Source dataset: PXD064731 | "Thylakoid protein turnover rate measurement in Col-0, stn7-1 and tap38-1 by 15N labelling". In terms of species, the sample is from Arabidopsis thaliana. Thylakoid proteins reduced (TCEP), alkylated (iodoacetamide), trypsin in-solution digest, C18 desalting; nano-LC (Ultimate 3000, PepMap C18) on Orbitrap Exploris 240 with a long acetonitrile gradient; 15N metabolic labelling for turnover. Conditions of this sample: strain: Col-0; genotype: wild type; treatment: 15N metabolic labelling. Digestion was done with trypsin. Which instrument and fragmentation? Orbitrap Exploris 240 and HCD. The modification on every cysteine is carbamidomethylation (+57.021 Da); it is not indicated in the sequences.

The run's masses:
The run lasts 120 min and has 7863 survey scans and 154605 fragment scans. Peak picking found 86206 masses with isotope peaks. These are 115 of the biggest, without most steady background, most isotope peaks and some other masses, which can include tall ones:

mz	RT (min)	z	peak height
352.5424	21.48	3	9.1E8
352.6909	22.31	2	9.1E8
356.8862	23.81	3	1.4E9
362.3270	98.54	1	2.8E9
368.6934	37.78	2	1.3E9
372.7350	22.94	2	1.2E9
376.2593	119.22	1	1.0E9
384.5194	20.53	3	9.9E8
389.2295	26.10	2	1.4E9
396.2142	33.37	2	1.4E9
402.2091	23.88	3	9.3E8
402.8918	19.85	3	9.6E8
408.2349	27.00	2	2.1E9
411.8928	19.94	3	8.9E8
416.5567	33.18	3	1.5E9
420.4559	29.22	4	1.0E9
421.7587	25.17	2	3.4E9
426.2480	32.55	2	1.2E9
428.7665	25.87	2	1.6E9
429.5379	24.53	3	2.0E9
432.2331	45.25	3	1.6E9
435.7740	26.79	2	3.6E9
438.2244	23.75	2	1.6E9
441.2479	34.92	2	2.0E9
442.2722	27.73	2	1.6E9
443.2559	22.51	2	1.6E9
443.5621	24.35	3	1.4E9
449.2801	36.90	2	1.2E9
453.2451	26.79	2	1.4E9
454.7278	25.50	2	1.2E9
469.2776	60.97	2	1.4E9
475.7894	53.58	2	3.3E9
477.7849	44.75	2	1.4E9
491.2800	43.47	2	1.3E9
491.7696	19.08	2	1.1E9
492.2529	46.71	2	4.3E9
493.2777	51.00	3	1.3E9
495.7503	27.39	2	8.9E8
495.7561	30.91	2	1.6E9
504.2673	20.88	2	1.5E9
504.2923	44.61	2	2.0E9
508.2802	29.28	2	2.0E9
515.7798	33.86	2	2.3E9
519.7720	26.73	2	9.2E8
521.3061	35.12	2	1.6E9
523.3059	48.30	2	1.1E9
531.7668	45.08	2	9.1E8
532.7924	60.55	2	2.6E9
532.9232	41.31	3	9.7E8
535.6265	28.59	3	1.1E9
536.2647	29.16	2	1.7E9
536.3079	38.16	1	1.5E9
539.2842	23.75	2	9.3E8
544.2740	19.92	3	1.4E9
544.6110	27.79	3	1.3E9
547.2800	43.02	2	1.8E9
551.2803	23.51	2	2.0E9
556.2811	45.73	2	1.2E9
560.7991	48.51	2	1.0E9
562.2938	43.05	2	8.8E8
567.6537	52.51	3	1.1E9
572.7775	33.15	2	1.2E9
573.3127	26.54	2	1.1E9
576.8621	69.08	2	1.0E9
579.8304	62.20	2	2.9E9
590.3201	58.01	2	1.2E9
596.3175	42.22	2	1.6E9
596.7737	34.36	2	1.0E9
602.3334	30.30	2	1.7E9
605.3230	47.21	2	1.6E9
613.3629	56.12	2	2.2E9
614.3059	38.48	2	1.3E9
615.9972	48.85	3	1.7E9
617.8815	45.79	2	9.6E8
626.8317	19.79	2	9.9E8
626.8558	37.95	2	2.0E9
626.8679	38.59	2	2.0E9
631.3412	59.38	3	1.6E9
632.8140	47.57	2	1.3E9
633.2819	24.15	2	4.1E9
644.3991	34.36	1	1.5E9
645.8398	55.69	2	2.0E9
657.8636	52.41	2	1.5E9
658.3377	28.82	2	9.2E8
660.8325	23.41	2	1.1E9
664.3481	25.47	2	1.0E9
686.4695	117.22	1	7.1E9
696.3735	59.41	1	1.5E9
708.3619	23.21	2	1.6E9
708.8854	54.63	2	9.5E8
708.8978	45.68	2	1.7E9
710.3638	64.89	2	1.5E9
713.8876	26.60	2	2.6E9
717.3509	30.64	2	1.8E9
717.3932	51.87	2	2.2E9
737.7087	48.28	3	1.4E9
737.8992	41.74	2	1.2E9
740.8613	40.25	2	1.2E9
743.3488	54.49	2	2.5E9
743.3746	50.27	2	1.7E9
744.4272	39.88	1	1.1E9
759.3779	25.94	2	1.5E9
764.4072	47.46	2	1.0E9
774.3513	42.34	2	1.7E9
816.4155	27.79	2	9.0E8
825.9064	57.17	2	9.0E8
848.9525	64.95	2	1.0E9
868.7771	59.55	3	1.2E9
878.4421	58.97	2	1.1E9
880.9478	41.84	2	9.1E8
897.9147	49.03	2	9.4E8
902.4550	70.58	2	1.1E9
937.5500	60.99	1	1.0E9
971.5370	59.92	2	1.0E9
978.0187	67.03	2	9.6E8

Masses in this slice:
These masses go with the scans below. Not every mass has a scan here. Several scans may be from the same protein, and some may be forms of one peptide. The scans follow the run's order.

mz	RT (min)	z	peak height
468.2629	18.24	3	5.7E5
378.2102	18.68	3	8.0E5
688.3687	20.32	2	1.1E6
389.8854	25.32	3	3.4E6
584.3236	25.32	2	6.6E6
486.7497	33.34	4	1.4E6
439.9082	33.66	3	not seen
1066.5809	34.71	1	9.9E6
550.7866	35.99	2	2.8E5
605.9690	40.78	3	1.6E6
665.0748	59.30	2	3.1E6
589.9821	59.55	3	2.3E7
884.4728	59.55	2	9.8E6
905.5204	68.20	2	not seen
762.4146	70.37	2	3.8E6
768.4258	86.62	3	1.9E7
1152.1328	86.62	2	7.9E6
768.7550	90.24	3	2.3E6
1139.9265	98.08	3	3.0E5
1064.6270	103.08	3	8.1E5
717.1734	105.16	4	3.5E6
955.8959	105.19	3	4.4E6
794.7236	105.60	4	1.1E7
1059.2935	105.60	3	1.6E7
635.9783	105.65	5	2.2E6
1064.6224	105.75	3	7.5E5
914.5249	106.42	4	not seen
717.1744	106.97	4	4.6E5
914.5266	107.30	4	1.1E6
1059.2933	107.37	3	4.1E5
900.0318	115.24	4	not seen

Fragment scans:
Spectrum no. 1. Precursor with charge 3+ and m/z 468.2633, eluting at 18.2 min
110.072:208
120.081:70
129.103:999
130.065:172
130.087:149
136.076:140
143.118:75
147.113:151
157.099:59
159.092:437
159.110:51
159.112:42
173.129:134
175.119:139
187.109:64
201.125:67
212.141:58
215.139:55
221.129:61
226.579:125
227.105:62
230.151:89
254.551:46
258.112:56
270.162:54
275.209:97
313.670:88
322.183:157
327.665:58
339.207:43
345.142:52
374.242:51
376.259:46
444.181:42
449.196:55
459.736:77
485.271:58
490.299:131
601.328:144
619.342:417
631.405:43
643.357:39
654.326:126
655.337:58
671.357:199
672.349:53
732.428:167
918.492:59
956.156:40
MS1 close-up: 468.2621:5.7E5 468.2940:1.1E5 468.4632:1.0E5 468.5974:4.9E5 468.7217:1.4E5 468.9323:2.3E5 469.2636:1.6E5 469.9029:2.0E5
Putative peptide: KVEQWIENTKK (0.99)
Peak identities: 129.10 -> y1-H2O | 130.09 -> y1-NH3 | 147.11 -> y1 | 159.09 -> imm. W | 275.21 -> y2 | 327.67 -> b5-NH3 2+ | 339.21 -> b3-H2O | 345.14 -> internal ENT | 376.26 -> y3 | 485.27 -> b4 | 490.30 -> y4 | 601.33 -> y5-H2O | 619.34 -> y5 | 643.36 -> a5 | 654.33 -> b5-NH3 | 671.36 -> b5 | 732.43 -> y6

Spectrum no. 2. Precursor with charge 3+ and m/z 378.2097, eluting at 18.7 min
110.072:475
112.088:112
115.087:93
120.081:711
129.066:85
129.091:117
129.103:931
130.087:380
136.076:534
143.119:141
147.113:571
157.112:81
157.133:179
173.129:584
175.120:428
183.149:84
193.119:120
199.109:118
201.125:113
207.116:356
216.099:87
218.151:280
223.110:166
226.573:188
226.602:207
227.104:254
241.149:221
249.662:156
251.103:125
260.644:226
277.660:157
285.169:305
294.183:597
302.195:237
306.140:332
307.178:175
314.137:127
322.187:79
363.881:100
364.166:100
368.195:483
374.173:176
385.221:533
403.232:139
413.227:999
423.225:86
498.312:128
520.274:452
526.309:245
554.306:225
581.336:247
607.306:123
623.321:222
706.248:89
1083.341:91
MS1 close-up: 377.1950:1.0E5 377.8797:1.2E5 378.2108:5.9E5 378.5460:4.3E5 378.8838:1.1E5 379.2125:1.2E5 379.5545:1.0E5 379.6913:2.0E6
Putative peptide: RQQLSPEFK (0.99)
Peak identities: 112.09 -> imm. R-NH3 | 120.08 -> imm. F | 129.10 -> y1-H2O | 130.09 -> y1-NH3 | 147.11 -> y1 | 207.12 -> b3 2+ | 260.64 -> y4 2+ | 285.17 -> b2 | 294.18 -> y2 | 307.18 -> b5 2+ | 314.14 -> internal SPE | 374.17 -> internal PEF | 413.23 -> b3 | 423.23 -> y3 | 520.27 -> y4 | 526.31 -> b4 | 607.31 -> y5

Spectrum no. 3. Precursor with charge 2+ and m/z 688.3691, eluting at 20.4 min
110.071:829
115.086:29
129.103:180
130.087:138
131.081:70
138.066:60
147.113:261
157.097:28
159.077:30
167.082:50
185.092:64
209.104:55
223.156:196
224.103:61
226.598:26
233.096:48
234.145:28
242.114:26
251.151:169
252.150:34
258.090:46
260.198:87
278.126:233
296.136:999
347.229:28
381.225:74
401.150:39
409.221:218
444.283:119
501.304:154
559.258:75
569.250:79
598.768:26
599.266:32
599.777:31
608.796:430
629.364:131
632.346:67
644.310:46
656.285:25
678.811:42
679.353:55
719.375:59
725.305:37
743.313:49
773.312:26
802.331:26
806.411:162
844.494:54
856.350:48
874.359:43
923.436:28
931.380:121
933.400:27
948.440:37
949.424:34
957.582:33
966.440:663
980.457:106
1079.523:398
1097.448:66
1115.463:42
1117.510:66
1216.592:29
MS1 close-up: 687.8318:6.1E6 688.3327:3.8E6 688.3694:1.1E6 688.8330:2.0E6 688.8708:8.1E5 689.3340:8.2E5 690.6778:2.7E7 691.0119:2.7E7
Putative peptide: EMGTLSKPGLQSK (0.90)
Peak identities: 129.10 -> y1-H2O | 130.09 -> y1-NH3 | 147.11 -> y1 | 233.10 -> a2 | 234.15 -> y2 | 401.15 -> b4-H2O | 629.36 -> y6 | 844.49 -> y8 | 957.58 -> y9

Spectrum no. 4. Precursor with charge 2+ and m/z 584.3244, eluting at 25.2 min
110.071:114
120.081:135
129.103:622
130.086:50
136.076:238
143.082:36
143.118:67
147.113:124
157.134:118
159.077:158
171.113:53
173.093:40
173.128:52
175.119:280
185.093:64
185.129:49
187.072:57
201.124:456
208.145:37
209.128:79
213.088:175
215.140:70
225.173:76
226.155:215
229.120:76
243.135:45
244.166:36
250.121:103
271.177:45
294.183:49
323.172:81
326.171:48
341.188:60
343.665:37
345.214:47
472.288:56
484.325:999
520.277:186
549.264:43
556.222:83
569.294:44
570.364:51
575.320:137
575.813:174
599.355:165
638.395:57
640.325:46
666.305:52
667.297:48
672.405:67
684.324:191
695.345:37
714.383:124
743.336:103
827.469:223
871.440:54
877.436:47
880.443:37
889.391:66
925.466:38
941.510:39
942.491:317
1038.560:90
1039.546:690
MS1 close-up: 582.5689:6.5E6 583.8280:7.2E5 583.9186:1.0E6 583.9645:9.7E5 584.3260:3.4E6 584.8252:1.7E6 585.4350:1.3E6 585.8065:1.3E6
Putative peptide: KPDLN(+0.98)DPVLR (0.99)
Peak identities: 175.12 -> y1 | 185.09 -> internal PD-CO | 201.12 -> internal DL-CO | 208.15 -> b2-H2O | 209.13 -> b2-NH3 | 213.09 -> internal PD | 226.16 -> b2 | 229.12 -> internal DL | 271.18 -> y2-NH3 | 323.17 -> b3-H2O | 326.17 -> internal PDL | 341.19 -> b3 | 484.33 -> y4 | 520.28 -> y9 2+ | 569.29 -> b5 | 575.32 -> precursor-H2O 2+ | 575.81 -> precursor-NH3 2+ | 599.36 -> y5 | 666.31 -> b6-H2O | 667.30 -> b6-NH3 | 684.32 -> b6 | 714.38 -> y6 | 827.47 -> y7 | 880.44 -> b8 | 925.47 -> y8-NH3 | 942.49 -> y8 | 1039.55 -> y9

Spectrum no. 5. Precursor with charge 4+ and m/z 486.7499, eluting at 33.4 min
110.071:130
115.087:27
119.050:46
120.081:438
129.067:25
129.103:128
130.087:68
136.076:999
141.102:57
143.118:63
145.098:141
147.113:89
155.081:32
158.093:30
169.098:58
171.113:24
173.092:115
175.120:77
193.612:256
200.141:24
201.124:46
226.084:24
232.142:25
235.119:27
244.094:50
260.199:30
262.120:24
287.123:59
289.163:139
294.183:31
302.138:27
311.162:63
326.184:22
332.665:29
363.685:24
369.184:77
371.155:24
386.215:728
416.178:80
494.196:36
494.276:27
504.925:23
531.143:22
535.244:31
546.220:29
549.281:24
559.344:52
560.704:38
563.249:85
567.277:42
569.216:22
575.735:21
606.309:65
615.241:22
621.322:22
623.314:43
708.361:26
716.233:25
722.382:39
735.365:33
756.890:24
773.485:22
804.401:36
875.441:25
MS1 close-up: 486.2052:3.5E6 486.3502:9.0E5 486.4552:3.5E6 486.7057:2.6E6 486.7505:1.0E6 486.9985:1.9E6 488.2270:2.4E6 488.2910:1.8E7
Putative peptide: KATMPHFDETHEILFK (0.90)
Peak identities: 110.07 -> imm. H | 120.08 -> imm. F | 129.10 -> y1-H2O | 130.09 -> y1-NH3 | 147.11 -> y1 | 200.14 -> b2 | 294.18 -> y2 | 504.93 -> y12 3+ | 708.36 -> y11 2+ | 756.89 -> y12 2+

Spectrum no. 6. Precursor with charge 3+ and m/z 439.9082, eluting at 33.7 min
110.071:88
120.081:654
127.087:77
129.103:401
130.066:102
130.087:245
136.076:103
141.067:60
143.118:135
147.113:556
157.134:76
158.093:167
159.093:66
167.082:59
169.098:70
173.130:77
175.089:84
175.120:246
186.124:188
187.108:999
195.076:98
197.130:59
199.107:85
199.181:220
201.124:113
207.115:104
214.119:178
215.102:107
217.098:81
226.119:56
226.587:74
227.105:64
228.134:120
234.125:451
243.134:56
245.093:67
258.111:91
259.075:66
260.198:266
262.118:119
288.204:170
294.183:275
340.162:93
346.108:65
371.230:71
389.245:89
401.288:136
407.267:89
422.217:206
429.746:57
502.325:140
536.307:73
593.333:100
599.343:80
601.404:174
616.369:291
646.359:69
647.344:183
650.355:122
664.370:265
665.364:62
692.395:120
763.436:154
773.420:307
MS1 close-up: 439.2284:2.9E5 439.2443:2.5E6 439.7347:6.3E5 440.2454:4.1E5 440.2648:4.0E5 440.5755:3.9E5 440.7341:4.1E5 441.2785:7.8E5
Putative peptide: unidentified

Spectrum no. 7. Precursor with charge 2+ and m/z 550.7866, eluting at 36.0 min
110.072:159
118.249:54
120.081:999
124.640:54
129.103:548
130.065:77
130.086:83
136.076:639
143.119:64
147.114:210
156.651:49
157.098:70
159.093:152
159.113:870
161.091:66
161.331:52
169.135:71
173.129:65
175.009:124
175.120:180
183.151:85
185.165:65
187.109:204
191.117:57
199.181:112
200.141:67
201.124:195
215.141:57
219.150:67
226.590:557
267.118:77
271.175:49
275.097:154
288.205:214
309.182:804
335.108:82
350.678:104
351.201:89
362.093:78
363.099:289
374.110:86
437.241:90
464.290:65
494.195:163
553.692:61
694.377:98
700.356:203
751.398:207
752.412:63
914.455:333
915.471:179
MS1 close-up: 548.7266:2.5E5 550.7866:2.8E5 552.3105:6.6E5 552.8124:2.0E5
Putative peptide: SVYGTELGFK (0.99)
Peak identities: 120.08 -> imm. F | 129.10 -> y1-H2O | 130.09 -> y1-NH3 | 136.08 -> imm. Y | 147.11 -> y1 | 159.11 -> a2 | 187.11 -> b2 | 351.20 -> y3 | 464.29 -> y4 | 694.38 -> y6 | 751.40 -> y7 | 914.46 -> y8

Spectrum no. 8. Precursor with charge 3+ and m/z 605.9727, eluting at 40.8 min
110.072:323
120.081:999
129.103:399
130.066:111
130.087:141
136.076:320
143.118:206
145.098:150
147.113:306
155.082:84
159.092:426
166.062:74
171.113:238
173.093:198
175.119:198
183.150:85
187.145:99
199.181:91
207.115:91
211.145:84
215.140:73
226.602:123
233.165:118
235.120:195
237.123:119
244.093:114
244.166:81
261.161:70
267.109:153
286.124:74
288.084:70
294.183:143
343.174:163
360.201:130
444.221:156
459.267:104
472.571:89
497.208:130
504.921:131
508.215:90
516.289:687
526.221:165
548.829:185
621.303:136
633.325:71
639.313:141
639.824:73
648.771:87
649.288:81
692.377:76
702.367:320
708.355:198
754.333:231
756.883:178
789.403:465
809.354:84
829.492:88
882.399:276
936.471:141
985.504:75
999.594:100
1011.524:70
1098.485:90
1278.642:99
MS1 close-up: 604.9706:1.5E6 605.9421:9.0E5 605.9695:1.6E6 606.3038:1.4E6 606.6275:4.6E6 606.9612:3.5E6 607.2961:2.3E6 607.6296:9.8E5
Relative to scan 5, the neutral mass is about 128.07 Da lighter. Recurring here: that scan's y1, y2, y11 2+, y12 2+ and y12 3+.
Putative peptide: ATMPHFDETHEILFK (0.90)
Peak identities: 110.07 -> imm. H | 120.08 -> imm. F | 129.10 -> y1-H2O | 130.09 -> y1-NH3 | 145.10 -> a2 | 147.11 -> y1 | 155.08 -> b2-H2O | 173.09 -> b2 | 286.12 -> b3-H2O | 294.18 -> y2 | 504.92 -> y12 3+ | 639.82 -> y10 2+ | 648.77 -> b11 2+ | 708.36 -> y11 2+ | 756.88 -> y12 2+ | 1278.64 -> y10
Looks chimeric with: HETASIDQFSWGVANR (3+), giving 175.12 -> y1 | 267.11 -> b2 | 360.20 -> y3 | 459.27 -> y4 | 516.29 -> y5 | 639.31 -> b6 | 702.37 -> y6 | 789.40 -> y7 | 882.40 -> b8 | 936.47 -> y8

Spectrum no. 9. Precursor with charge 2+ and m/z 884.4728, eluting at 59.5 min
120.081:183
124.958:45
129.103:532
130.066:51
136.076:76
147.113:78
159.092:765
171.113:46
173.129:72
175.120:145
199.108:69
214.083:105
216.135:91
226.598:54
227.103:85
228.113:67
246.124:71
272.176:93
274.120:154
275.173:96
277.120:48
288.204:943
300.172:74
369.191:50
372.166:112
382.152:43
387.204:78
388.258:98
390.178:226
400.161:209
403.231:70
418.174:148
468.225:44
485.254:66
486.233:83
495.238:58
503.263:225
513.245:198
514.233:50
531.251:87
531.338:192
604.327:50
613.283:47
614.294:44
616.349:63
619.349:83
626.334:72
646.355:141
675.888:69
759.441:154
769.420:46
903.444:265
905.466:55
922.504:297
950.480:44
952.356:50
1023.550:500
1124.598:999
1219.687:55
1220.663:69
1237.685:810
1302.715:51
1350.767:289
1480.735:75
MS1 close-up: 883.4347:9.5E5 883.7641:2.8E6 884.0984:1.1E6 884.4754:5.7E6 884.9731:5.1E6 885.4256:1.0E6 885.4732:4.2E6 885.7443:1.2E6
Putative peptide: GSSWLLTTYLDKDLR (0.99)
Peak identities: 136.08 -> imm. Y | 159.09 -> imm. W | 175.12 -> y1 | 214.08 -> b3-H2O | 246.12 -> internal SW-CO | 272.18 -> internal WL-CO | 274.12 -> internal SW | 288.20 -> y2 | 300.17 -> internal WL | 369.19 -> internal SWL-H2O | 387.20 -> internal SWL | 390.18 -> a4 | 400.16 -> b4-H2O | 403.23 -> y3 | 418.17 -> b4 | 513.25 -> b5-H2O | 619.35 -> y10 2+ | 626.33 -> b6-H2O | 646.36 -> y5 | 675.89 -> y11 2+ | 759.44 -> y6 | 922.50 -> y7 | 1023.55 -> y8 | 1124.60 -> y9 | 1220.66 -> y10-NH3 | 1237.69 -> y10 | 1350.77 -> y11 | 1480.74 -> b13

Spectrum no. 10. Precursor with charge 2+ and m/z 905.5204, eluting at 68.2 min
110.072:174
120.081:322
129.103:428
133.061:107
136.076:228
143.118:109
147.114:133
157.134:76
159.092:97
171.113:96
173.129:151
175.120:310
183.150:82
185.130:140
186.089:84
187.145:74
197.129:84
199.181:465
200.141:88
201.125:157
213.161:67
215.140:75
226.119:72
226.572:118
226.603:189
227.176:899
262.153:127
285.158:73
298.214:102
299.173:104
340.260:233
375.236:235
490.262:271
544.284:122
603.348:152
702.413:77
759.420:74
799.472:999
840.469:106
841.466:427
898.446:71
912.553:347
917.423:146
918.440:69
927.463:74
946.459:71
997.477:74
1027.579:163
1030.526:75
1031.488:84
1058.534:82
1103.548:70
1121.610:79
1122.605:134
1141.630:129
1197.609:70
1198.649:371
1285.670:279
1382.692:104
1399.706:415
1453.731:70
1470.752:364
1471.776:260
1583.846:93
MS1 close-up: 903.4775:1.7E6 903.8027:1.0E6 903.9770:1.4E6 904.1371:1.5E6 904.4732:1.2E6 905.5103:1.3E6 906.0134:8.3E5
Putative peptide: LLIANSGNDLPVIDLSR (0.90)
Peak identities: 157.13 -> internal IA-CO | 173.13 -> internal LS-CO | 175.12 -> y1 | 185.13 -> internal IA | 186.09 -> internal AN | 197.13 -> internal PV | 199.18 -> a2 | 201.13 -> internal LS | 213.16 -> internal VI | 227.18 -> b2 | 262.15 -> y2 | 298.21 -> internal LIA | 299.17 -> internal IAN | 340.26 -> b3 | 375.24 -> y3 | 490.26 -> y4 | 603.35 -> y5 | 702.41 -> y6 | 799.47 -> y7 | 898.45 -> b9 | 912.55 -> y8 | 1027.58 -> y9 | 1141.63 -> y10 | 1198.65 -> y11 | 1285.67 -> y12 | 1382.69 -> y13-NH3 | 1399.71 -> y13 | 1453.73 -> y14-NH3 | 1470.75 -> y14 | 1583.85 -> y15

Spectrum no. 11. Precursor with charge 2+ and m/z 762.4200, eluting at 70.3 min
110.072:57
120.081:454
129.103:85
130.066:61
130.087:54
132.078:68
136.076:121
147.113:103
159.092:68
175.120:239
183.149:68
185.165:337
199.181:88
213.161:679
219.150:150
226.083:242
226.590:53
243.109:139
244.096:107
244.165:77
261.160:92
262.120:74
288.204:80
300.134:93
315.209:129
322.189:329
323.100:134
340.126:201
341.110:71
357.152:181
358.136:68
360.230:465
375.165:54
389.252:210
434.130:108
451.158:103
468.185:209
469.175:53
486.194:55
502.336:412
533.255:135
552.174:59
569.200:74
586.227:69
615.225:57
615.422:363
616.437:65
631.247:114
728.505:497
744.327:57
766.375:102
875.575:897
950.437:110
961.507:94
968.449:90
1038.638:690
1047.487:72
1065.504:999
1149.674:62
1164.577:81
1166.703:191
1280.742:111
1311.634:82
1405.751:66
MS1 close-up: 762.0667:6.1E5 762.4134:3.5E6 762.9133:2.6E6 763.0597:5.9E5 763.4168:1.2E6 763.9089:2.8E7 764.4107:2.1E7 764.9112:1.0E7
Putative peptide: ENNQYFLILTLR (0.99)
Peak identities: 120.08 -> imm. F | 136.08 -> imm. Y | 175.12 -> y1 | 226.08 -> b2-H2O | 243.11 -> internal NQ | 244.10 -> b2 | 261.16 -> internal FL | 288.20 -> y2 | 340.13 -> b3-H2O | 341.11 -> b3-NH3 | 357.15 -> internal NNQ | 358.14 -> b3 | 389.25 -> y3 | 468.19 -> b4-H2O | 486.19 -> b4 | 502.34 -> y4 | 615.42 -> y5 | 631.25 -> b5-H2O | 728.51 -> y6 | 875.58 -> y7 | 1038.64 -> y8 | 1149.67 -> y9-NH3 | 1166.70 -> y9 | 1280.74 -> y10

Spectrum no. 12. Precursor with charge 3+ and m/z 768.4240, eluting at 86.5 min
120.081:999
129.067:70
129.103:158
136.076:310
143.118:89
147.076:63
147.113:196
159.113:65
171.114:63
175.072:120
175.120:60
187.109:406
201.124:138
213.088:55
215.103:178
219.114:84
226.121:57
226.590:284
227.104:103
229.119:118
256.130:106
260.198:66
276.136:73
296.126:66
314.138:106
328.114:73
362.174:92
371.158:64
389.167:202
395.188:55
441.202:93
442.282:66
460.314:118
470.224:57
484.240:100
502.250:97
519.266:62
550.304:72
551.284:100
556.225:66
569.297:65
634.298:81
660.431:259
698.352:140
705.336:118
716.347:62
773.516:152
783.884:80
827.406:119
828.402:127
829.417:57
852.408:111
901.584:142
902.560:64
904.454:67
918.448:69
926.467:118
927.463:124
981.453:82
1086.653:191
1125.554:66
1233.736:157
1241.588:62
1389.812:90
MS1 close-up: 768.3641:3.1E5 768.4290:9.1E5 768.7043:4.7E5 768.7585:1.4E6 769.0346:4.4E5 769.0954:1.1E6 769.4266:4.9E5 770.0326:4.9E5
Putative peptide: SSVDLPESVGVFGQQISLSLLK (0.99)
Peak identities: 120.08 -> imm. F | 129.10 -> y1-H2O | 147.08 -> a2 | 147.11 -> y1 | 159.11 -> internal SV-CO | 175.07 -> b2 | 187.11 -> internal SV | 201.12 -> internal IS | 215.10 -> internal VD | 227.10 -> internal PE | 229.12 -> internal DL | 256.13 -> b3-H2O | 260.20 -> y2 | 371.16 -> b4-H2O | 389.17 -> b4 | 442.28 -> y8-H2O 2+ | 460.31 -> y4 | 470.22 -> internal PESVG | 484.24 -> b5-H2O | 502.25 -> b5 | 569.30 -> internal PESVGV | 660.43 -> y6 | 773.52 -> y7 | 1086.65 -> y10 | 1389.81 -> y13
Looks chimeric with: AGAGSATLSMAYAAVEFADACLR (3+), giving 129.07 -> b2 | 175.12 -> y1 | 634.30 -> y5 | 705.34 -> y6 | 852.41 -> y7 | 981.45 -> y8

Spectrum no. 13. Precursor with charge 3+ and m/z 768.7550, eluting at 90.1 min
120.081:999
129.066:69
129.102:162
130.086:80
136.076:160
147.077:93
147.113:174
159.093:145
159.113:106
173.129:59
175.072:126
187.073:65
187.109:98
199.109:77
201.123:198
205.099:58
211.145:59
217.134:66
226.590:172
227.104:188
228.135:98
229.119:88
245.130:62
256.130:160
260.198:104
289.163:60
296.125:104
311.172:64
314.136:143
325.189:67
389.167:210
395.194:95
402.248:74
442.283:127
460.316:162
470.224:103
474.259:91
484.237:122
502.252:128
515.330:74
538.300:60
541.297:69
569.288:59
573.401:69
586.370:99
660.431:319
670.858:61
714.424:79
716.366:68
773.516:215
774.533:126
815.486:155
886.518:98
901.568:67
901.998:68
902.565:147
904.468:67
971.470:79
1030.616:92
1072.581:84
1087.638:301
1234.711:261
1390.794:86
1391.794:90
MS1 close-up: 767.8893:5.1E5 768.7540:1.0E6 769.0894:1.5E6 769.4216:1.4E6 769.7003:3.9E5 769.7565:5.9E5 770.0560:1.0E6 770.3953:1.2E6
Against scan 12, this peptide measures about 0.99 Da heavier. Shared peaks include scan 12's b2, b4, b5, y1, y2, y4, y6 and y7. Shifted by that mass: that scan's y10 to 1087.64, y13 to 1390.79.
Putative peptide: SSVDLPESVGVFGQQ(+0.98)ISLSLLK (0.55) / SSVDLPESVGVFGQ(+0.98)QISLSLLK (0.45)
The fragments leave the site open.
Peak identities for the first candidate: 120.08 -> imm. F | 129.10 -> y1-H2O | 130.09 -> y1-NH3 | 147.08 -> a2 | 147.11 -> y1 | 159.11 -> internal SV-CO | 173.13 -> internal IS-CO | 175.07 -> b2 | 187.11 -> internal SV | 199.11 -> internal PE-CO | 201.12 -> internal IS | 205.10 -> internal FG | 211.15 -> internal LP | 227.10 -> internal PE | 229.12 -> internal DL | 256.13 -> b3-H2O | 260.20 -> y2 | 296.13 -> internal PES-H2O | 314.14 -> internal PES | 389.17 -> b4 | 460.32 -> y4 | 470.22 -> internal PESVG | 474.26 -> a5 | 484.24 -> b5-H2O | 502.25 -> b5 | 573.40 -> y5 | 660.43 -> y6 | 773.52 -> y7 | 902.00 -> y17 2+ | 902.57 -> y8 | 971.47 -> b10 | 1030.62 -> y9 | 1087.64 -> y10 | 1234.71 -> y11 | 1390.79 -> y13 | 1391.79 -> y13 isotope

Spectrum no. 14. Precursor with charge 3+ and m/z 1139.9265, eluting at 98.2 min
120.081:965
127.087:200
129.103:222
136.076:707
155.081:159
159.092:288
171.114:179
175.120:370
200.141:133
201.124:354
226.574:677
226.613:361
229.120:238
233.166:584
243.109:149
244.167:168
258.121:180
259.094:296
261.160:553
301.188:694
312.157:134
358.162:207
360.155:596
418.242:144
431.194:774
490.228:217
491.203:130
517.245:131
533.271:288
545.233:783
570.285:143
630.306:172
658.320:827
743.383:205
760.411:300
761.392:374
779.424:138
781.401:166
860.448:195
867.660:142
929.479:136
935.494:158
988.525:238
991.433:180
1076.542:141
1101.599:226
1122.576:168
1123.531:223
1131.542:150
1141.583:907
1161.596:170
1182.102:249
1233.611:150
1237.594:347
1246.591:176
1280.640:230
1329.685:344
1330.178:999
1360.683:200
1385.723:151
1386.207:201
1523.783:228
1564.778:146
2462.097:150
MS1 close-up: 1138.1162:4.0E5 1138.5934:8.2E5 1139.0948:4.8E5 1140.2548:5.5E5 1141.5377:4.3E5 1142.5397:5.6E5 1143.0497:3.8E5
Putative peptide: FLLGSNQPSIADLSLVCELMQLQVLDDKDR (0.90)
Peak identities: 120.08 -> imm. F | 175.12 -> y1 | 233.17 -> a2 | 261.16 -> b2 | 418.24 -> y3 | 533.27 -> y4 | 743.38 -> b7-NH3 | 760.41 -> b7 | 761.39 -> y6 | 860.45 -> y7 | 988.53 -> y8 | 1101.60 -> y9 | 1329.69 -> y23 2+ | 1330.18 -> y23 2+ isotope | 1360.68 -> y11 | 1564.78 -> b28 2+

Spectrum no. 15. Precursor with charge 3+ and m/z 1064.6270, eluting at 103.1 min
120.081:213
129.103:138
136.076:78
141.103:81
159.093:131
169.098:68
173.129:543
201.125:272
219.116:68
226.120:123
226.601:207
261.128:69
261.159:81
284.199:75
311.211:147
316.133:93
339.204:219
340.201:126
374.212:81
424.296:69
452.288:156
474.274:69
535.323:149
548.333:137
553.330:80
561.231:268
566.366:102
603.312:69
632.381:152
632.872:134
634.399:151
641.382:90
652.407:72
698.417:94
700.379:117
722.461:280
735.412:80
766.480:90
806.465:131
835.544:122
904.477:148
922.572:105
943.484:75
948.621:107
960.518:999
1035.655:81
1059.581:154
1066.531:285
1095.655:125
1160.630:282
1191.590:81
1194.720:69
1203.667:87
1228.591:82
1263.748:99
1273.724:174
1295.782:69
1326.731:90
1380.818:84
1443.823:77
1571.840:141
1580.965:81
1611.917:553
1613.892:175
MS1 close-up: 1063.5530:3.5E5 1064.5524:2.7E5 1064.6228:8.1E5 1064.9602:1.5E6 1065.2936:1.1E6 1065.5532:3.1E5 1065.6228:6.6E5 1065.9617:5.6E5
Putative peptide: TVPNKLLGVLLM(+15.99)VSVPAGLLTVPFLENVNK (0.90)
Peak identities: 120.08 -> imm. F | 129.10 -> y1-H2O | 141.10 -> internal PA-CO | 169.10 -> internal PA | 173.13 -> a2 | 201.13 -> b2 | 226.12 -> internal PAG | 261.13 -> internal LM(+15.99) | 261.16 -> y2 | 284.20 -> internal LLG | 339.20 -> internal PAGL | 340.20 -> internal PNK | 374.21 -> internal LLM(+15.99) | 452.29 -> internal PAGLL | 474.27 -> y4 | 566.37 -> b11-NH3 2+ | 603.31 -> y5 | 766.48 -> b7 | 806.47 -> y15 2+ | 922.57 -> b9 | 943.48 -> y8-NH3 | 960.52 -> y8 | 1035.66 -> b10 | 1059.58 -> y9 | 1160.63 -> y10 | 1273.72 -> y11 | 1295.78 -> b12 | 1443.82 -> y13 | 1580.97 -> b15 | 1611.92 -> y15

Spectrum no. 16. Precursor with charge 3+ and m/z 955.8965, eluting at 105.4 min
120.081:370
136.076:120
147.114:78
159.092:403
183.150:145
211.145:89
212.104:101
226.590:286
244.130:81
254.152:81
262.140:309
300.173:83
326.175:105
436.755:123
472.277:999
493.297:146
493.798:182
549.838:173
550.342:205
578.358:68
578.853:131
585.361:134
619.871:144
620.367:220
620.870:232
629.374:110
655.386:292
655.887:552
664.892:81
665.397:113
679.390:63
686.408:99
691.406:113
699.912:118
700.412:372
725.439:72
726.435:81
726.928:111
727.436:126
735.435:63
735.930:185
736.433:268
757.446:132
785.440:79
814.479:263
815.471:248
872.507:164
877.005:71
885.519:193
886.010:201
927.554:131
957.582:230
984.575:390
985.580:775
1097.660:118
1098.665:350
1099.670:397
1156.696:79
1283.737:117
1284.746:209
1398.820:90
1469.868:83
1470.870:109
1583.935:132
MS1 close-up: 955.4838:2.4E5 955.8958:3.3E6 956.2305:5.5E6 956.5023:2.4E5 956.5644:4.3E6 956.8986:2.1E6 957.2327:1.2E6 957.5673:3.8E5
Putative peptide: RPVATTVFLIGTAAALWLGIGATLPIDK (0.99)
Peak identities: 120.08 -> imm. F | 147.11 -> y1 | 159.09 -> imm. W | 183.15 -> internal LP-CO | 211.15 -> internal LP | 244.13 -> y2-H2O | 254.15 -> b5-H2O 2+ | 262.14 -> y2 | 300.17 -> internal LW | 326.18 -> internal PID | 436.76 -> b8 2+ | 472.28 -> y4 | 493.30 -> b9 2+ | 493.80 -> b9 2+ isotope | 549.84 -> b10 2+ | 550.34 -> b10 2+ isotope | 578.36 -> b11 2+ | 585.36 -> y5 | 619.87 -> b12-H2O 2+ | 620.37 -> b12-NH3 2+ | 620.87 -> b12-NH3 2+ isotope | 655.39 -> b13-H2O 2+ | 655.89 -> b13-NH3 2+ | 686.41 -> y6 | 691.41 -> b14-NH3 2+ | 699.91 -> b14 2+ | 725.44 -> b7 | 726.44 -> b15-H2O 2+ | 726.93 -> b15-NH3 2+ | 727.44 -> b15-NH3 2+ isotope | 735.44 -> b15 2+ | 757.45 -> y7 | 814.48 -> y8 | 872.51 -> b8 | 927.55 -> y9 | 984.58 -> y10 | 985.58 -> b9 | 1097.66 -> y11 | 1098.67 -> b10 | 1099.67 -> b10 isotope | 1283.74 -> y12 | 1398.82 -> b14 | 1469.87 -> b15 | 1470.87 -> b15 isotope

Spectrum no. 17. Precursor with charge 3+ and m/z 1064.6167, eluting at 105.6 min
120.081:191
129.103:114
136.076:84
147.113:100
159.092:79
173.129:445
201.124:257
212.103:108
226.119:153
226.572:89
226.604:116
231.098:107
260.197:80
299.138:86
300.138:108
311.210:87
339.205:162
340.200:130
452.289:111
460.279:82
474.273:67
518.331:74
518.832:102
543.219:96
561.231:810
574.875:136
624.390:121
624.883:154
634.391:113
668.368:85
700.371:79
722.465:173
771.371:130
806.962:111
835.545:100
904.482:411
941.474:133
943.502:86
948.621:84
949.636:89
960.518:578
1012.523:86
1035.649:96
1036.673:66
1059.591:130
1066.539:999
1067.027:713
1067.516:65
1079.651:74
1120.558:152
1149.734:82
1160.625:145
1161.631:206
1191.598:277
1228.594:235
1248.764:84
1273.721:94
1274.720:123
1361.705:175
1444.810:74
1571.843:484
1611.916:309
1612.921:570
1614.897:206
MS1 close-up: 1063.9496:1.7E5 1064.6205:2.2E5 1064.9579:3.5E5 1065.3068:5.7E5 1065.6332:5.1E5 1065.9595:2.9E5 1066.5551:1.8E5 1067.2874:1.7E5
The same precursor as scan 15, but 3 min later. The peaks in common include that scan's b2, b10, y4, y8, y9, y10, y11 and y15.
Putative peptide: TVPNKLLGVLLM(+15.99)VSVPAGLLTVPFLENVNK (0.90)
Peak identities: 120.08 -> imm. F | 129.10 -> y1-H2O | 147.11 -> y1 | 173.13 -> a2 | 201.12 -> b2 | 226.12 -> internal PAG | 339.21 -> internal PAGL | 340.20 -> internal PNK | 452.29 -> internal PAGLL | 474.27 -> y4 | 518.33 -> b10 2+ | 574.88 -> b11 2+ | 700.37 -> internal PFLENV | 960.52 -> y8 | 1035.65 -> b10 | 1059.59 -> y9 | 1160.63 -> y10 | 1161.63 -> y10 isotope | 1273.72 -> y11 | 1274.72 -> y11 isotope | 1611.92 -> y15 | 1612.92 -> y15 isotope

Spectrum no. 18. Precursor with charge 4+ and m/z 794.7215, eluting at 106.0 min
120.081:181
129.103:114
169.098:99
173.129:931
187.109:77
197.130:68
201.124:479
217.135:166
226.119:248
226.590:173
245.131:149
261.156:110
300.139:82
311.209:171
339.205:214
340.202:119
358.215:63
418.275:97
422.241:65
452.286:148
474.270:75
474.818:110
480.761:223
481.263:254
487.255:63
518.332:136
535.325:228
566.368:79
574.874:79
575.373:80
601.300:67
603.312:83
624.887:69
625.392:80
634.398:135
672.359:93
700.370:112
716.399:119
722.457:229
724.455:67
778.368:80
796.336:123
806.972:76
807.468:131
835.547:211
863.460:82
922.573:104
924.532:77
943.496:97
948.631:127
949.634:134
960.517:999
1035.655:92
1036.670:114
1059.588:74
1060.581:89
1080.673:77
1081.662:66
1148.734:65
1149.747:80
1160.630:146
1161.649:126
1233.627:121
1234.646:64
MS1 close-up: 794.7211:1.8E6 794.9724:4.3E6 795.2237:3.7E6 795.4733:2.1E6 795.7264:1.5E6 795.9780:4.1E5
Relative to scan 17, the neutral mass is about 15.97 Da lighter. Recurring here: that scan's b2, b10, b10 2+, b11 2+, y4, y8, y9 and y10.
Putative peptide: TVPNKLLGVLLMVSVPAGLLTVPFLENVNK (0.90)
Peak identities: 120.08 -> imm. F | 129.10 -> y1-H2O | 169.10 -> internal PA | 173.13 -> a2 | 187.11 -> internal VS | 197.13 -> internal VP | 201.12 -> b2 | 217.14 -> internal LM-CO | 226.12 -> internal PAG | 245.13 -> internal LM | 261.16 -> y2 | 339.21 -> internal PAGL | 358.22 -> internal LLM | 452.29 -> internal PAGLL | 474.27 -> y4 | 480.76 -> y8 2+ | 481.26 -> y8 2+ isotope | 487.26 -> internal PFLE | 518.33 -> b10 2+ | 566.37 -> b11-NH3 2+ | 574.87 -> b11 2+ | 575.37 -> b11 2+ isotope | 601.30 -> internal PFLEN | 603.31 -> y5 | 700.37 -> internal PFLENV | 716.40 -> y6 | 863.46 -> y7 | 922.57 -> b9 | 943.50 -> y8-NH3 | 960.52 -> y8 | 1035.66 -> b10 | 1059.59 -> y9 | 1148.73 -> b11 | 1149.75 -> b11 isotope | 1160.63 -> y10

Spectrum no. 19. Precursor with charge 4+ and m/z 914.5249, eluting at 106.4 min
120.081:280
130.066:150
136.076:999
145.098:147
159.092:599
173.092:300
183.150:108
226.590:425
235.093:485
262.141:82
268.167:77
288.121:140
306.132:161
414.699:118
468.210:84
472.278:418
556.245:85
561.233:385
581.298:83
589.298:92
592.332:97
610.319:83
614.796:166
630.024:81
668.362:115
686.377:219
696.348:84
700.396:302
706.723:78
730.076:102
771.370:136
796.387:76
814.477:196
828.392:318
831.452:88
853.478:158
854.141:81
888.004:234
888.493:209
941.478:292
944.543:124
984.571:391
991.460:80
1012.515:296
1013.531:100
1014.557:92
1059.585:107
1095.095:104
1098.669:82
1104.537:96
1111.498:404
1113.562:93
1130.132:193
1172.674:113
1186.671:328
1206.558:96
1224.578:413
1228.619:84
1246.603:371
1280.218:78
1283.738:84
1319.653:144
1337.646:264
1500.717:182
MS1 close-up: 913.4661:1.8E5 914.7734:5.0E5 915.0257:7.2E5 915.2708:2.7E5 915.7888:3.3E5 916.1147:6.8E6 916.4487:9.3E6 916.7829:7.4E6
Compared with scan 16, this peptide measures about 789.40 Da heavier. Shared peaks include that scan's y2, y4, y8, y10 and y12. Shifted by that mass, divided by the ion's charge: that scan's b8 2+ to 831.45 (b14 2+ here), b9 2+ to 888.00 (b15 2+ here), b10 2+ to 944.54 (b16 2+ here), b15 2+ to 1130.13 (b21 2+ here).
Putative peptide: FQNPFRRPVATTVFLIGTAAALWLGIGATLPIDK (0.90)
Peak identities: 120.08 -> imm. F | 159.09 -> imm. W | 262.14 -> y2 | 268.17 -> internal PVA | 472.28 -> y4 | 592.33 -> b15 3+ | 630.02 -> b16 3+ | 730.08 -> b20 3+ | 814.48 -> y8 | 831.45 -> b14 2+ | 853.48 -> b23 3+ | 888.00 -> b15 2+ | 944.54 -> b16 2+ | 984.57 -> y10 | 1014.56 -> b18-H2O 2+ | 1130.13 -> b21 2+ | 1186.67 -> b22 2+ | 1283.74 -> y12

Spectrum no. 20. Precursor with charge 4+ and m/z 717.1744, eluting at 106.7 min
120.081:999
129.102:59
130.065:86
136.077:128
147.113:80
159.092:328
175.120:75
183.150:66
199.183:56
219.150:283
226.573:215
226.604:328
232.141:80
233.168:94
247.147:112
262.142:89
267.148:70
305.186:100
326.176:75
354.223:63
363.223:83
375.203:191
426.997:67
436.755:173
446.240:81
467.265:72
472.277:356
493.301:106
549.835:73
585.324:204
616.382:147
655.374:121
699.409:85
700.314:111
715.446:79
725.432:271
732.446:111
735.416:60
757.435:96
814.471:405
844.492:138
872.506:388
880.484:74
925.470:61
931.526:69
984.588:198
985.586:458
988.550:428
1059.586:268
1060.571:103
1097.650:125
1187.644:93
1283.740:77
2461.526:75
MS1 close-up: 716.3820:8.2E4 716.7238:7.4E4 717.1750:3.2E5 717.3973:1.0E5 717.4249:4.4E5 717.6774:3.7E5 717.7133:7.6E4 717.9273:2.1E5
The same neutral mass as scan 16, at another charge. Shared peaks include that scan's y1, y2, y4, y7, y8, y10, y11 and y12.
Putative peptide: RPVATTVFLIGTAAALWLGIGATLPIDK (0.90)
Peak identities: 120.08 -> imm. F | 129.10 -> y1-H2O | 147.11 -> y1 | 159.09 -> imm. W | 262.14 -> y2 | 363.22 -> b7 2+ | 436.76 -> b8 2+ | 472.28 -> y4 | 493.30 -> b9 2+ | 549.84 -> b10 2+ | 655.37 -> b13-H2O 2+ | 725.43 -> b7 | 735.42 -> b15 2+ | 757.44 -> y7 | 814.47 -> y8 | 872.51 -> b8 | 984.59 -> y10 | 985.59 -> b9 | 1097.65 -> y11 | 1283.74 -> y12
Looks chimeric with: FVQAGSEVSALLGR (2+), giving 175.12 -> y1 | 232.14 -> y2 | 247.15 -> b2 | 375.20 -> b3 | 446.24 -> b4 | 616.38 -> y6 | 715.45 -> y7 | 844.49 -> y8 | 931.53 -> y9 | 988.55 -> y10 | 1059.59 -> y11 | 1187.64 -> y12

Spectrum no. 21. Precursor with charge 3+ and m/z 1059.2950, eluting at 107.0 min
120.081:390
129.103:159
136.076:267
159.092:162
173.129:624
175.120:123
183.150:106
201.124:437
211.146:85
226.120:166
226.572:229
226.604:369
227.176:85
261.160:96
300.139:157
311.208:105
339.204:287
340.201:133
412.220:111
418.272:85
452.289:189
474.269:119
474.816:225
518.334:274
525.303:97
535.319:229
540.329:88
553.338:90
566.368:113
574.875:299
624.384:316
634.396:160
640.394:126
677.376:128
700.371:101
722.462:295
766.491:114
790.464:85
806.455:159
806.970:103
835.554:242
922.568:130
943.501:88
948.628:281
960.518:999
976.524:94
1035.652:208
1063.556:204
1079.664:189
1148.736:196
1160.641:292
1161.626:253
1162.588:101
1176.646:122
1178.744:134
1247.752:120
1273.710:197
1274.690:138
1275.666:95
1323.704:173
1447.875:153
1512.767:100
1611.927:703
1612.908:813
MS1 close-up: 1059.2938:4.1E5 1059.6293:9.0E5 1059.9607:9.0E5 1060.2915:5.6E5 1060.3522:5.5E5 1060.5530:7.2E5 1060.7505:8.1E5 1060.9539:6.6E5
The same neutral mass as scan 18, at another charge. The peaks in common include scan 18's b10, b10 2+, b11, b11 2+, y2, y4, y8 and y10.
Putative peptide: TVPNKLLGVLLMVSVPAGLLTVPFLENVNK (0.90)
Peak identities: 120.08 -> imm. F | 129.10 -> y1-H2O | 173.13 -> a2 | 201.12 -> b2 | 226.12 -> internal PAG | 227.18 -> internal LL | 261.16 -> y2 | 339.20 -> internal PAGL | 340.20 -> internal PNK | 412.22 -> b4 | 452.29 -> internal PAGLL | 474.27 -> y4 | 518.33 -> b10 2+ | 553.34 -> internal PAGLLT | 566.37 -> b11-NH3 2+ | 574.88 -> b11 2+ | 640.39 -> b12 2+ | 700.37 -> internal PFLENV | 766.49 -> b7 | 806.46 -> y15 2+ | 922.57 -> b9 | 943.50 -> y8-NH3 | 960.52 -> y8 | 1035.65 -> b10 | 1148.74 -> b11 | 1160.64 -> y10 | 1273.71 -> y11 | 1447.88 -> b14-H2O | 1611.93 -> y15

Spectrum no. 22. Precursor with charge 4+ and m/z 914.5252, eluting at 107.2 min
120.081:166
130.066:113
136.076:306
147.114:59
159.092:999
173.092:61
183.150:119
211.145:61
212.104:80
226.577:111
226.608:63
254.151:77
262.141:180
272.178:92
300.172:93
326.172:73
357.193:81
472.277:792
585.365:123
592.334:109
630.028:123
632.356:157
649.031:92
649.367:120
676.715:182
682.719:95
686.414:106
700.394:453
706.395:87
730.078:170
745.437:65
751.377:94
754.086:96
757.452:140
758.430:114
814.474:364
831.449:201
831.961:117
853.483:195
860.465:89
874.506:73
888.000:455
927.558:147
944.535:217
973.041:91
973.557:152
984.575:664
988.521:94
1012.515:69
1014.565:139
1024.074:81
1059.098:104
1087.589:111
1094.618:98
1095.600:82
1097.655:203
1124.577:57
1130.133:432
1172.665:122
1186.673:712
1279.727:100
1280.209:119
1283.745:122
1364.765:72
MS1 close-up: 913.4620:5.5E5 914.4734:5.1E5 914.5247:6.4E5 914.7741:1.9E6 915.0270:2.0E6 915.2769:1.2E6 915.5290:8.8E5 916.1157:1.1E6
The same precursor as scan 19. Shared peaks include scan 19's b21 2+, b22 2+, b23 3+, y2, y4, y8, y10 and y12.
Putative peptide: FQNPFRRPVATTVFLIGTAAALWLGIGATLPIDK (0.99)
Peak identities: 120.08 -> imm. F | 147.11 -> y1 | 159.09 -> imm. W | 173.09 -> internal AT | 183.15 -> internal LP-CO | 211.15 -> internal LP | 212.10 -> internal NP | 262.14 -> y2 | 272.18 -> internal LW-CO | 300.17 -> internal LW | 326.17 -> internal PID | 357.19 -> internal WLG | 472.28 -> y4 | 585.37 -> y5 | 592.33 -> b15 3+ | 630.03 -> b16 3+ | 649.03 -> b17 3+ | 649.37 -> b17 3+ isotope | 682.72 -> b18 3+ | 686.41 -> y6 | 706.40 -> b19 3+ | 730.08 -> b20 3+ | 757.45 -> y7 | 814.47 -> y8 | 831.45 -> b14 2+ | 853.48 -> b23 3+ | 888.00 -> b15 2+ | 927.56 -> y9 | 944.54 -> b16 2+ | 973.04 -> b17 2+ | 984.58 -> y10 | 1014.57 -> b18-H2O 2+ | 1059.10 -> b19 2+ | 1094.62 -> b20 2+ | 1097.66 -> y11 | 1130.13 -> b21 2+ | 1186.67 -> b22 2+ | 1279.73 -> b23 2+ | 1283.75 -> y12 | 1364.77 -> b25 2+

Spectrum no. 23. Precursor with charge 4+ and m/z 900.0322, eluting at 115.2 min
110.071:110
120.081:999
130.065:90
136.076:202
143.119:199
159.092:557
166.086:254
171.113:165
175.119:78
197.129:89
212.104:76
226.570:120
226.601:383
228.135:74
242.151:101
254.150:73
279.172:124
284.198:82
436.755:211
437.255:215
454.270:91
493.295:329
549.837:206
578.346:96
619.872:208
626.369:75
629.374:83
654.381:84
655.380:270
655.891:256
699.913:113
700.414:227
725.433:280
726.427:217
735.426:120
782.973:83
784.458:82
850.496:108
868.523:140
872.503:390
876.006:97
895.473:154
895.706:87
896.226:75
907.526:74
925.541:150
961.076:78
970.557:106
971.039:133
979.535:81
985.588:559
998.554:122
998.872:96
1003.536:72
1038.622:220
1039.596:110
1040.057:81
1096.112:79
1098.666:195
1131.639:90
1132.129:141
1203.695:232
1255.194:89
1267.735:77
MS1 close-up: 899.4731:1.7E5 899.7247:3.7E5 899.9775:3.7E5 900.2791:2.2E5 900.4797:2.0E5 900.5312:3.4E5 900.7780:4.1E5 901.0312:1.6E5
Relative to scan 20, this peptide measures about 731.43 Da heavier. Recurring here: that scan's b7, b8, b8 2+, b9, b9 2+, b10 2+ and b15 2+. Moved by the same mass: that scan's y4 to 1203.70 (y11 here).
Putative peptide: RPVATTVFLIGTAAALWLGIGATLPIDKSLTLGLF (0.90)
Peak identities: 120.08 -> imm. F | 143.12 -> internal VA-CO | 159.09 -> imm. W | 166.09 -> y1 | 171.11 -> internal VA | 197.13 -> internal PV | 228.14 -> internal GIG | 242.15 -> internal IGA | 279.17 -> y2 | 284.20 -> internal LIG | 436.76 -> b8 2+ | 437.26 -> b8 2+ isotope | 454.27 -> internal PIDK | 493.30 -> b9 2+ | 549.84 -> b10 2+ | 578.35 -> b11 2+ | 619.87 -> b12-H2O 2+ | 626.37 -> b6 | 654.38 -> internal PIDKSL | 655.38 -> b13-H2O 2+ | 699.91 -> b14 2+ | 700.41 -> y13-H2O 2+ | 725.43 -> b7 | 726.43 -> b15-H2O 2+ | 735.43 -> b15 2+ | 782.97 -> b16-H2O 2+ | 872.50 -> b8 | 876.01 -> b17-H2O 2+ | 985.59 -> b9 | 1098.67 -> b10 | 1203.70 -> y11

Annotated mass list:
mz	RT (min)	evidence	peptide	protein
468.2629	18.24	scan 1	KVEQWIENTKK	GSTT1
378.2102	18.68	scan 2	RQQLSPEFK	GSTT1 (or a close relative)
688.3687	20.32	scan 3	EMGTLSKPGLQSK	GSTT1
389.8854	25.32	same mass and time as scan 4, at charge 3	KPDLN(+0.98)DPVLR	petD
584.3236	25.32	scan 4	KPDLN(+0.98)DPVLR	petD
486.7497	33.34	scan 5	KATMPHFDETHEILFK	GSTT1
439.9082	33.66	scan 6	unlabelled	-
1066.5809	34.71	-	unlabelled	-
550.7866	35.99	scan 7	SVYGTELGFK	PAP3
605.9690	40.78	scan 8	ATMPHFDETHEILFK	GSTT1
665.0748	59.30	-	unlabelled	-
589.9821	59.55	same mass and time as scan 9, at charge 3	GSSWLLTTYLDKDLR	PAP3
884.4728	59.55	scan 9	GSSWLLTTYLDKDLR	PAP3
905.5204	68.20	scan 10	LLIANSGNDLPVIDLSR	At2g17340
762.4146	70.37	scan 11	ENNQYFLILTLR	rps8
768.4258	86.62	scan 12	SSVDLPESVGVFGQQISLSLLK	PAP3
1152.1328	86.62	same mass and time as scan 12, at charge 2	SSVDLPESVGVFGQQISLSLLK	PAP3
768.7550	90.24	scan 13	SSVDLPESVGVFGQQ(+0.98)ISLSLLK (site uncertain)	PAP3
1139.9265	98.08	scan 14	FLLGSNQPSIADLSLVCELMQLQVLDDKDR	GSTT1
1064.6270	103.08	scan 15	TVPNKLLGVLLM(+15.99)VSVPAGLLTVPFLENVNK	petD
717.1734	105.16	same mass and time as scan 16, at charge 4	RPVATTVFLIGTAAALWLGIGATLPIDK	petD
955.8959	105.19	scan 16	RPVATTVFLIGTAAALWLGIGATLPIDK	petD
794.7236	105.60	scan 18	TVPNKLLGVLLMVSVPAGLLTVPFLENVNK	petD
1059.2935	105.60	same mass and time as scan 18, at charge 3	TVPNKLLGVLLMVSVPAGLLTVPFLENVNK	petD
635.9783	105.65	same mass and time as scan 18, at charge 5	TVPNKLLGVLLMVSVPAGLLTVPFLENVNK	petD
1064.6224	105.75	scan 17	TVPNKLLGVLLM(+15.99)VSVPAGLLTVPFLENVNK	petD
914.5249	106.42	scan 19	FQNPFRRPVATTVFLIGTAAALWLGIGATLPIDK	petD
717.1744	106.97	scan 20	RPVATTVFLIGTAAALWLGIGATLPIDK	petD
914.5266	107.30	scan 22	FQNPFRRPVATTVFLIGTAAALWLGIGATLPIDK	petD
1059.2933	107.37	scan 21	TVPNKLLGVLLMVSVPAGLLTVPFLENVNK	petD
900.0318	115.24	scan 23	RPVATTVFLIGTAAALWLGIGATLPIDKSLTLGLF	petD

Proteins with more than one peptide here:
- Scans 1, 2, 3, 5, 8 and 14: 6 peptides of Glutathione S-transferase T1 (GSTT1, Q9ZRT5). These scans cover residues 39-47, 159-188, 197-222 and 232-244 of its 245 residues. 1 of the peptides could also come from a close relative.
- Scans 4, 15, 16, 17, 18, 19, 20, 21, 22 and 23: 5 peptides of Cytochrome b6-f complex subunit 4 (petD, P56774). These scans cover residues 6-15 and 90-160 of its 160 residues.
- Scans 7, 9, 12 and 13: 3 peptides of Probable plastid-lipid-associated protein 3, chloroplastic (PAP3, O82291). These scans cover residues 160-169, 288-309 and 341-355 of its 376 residues.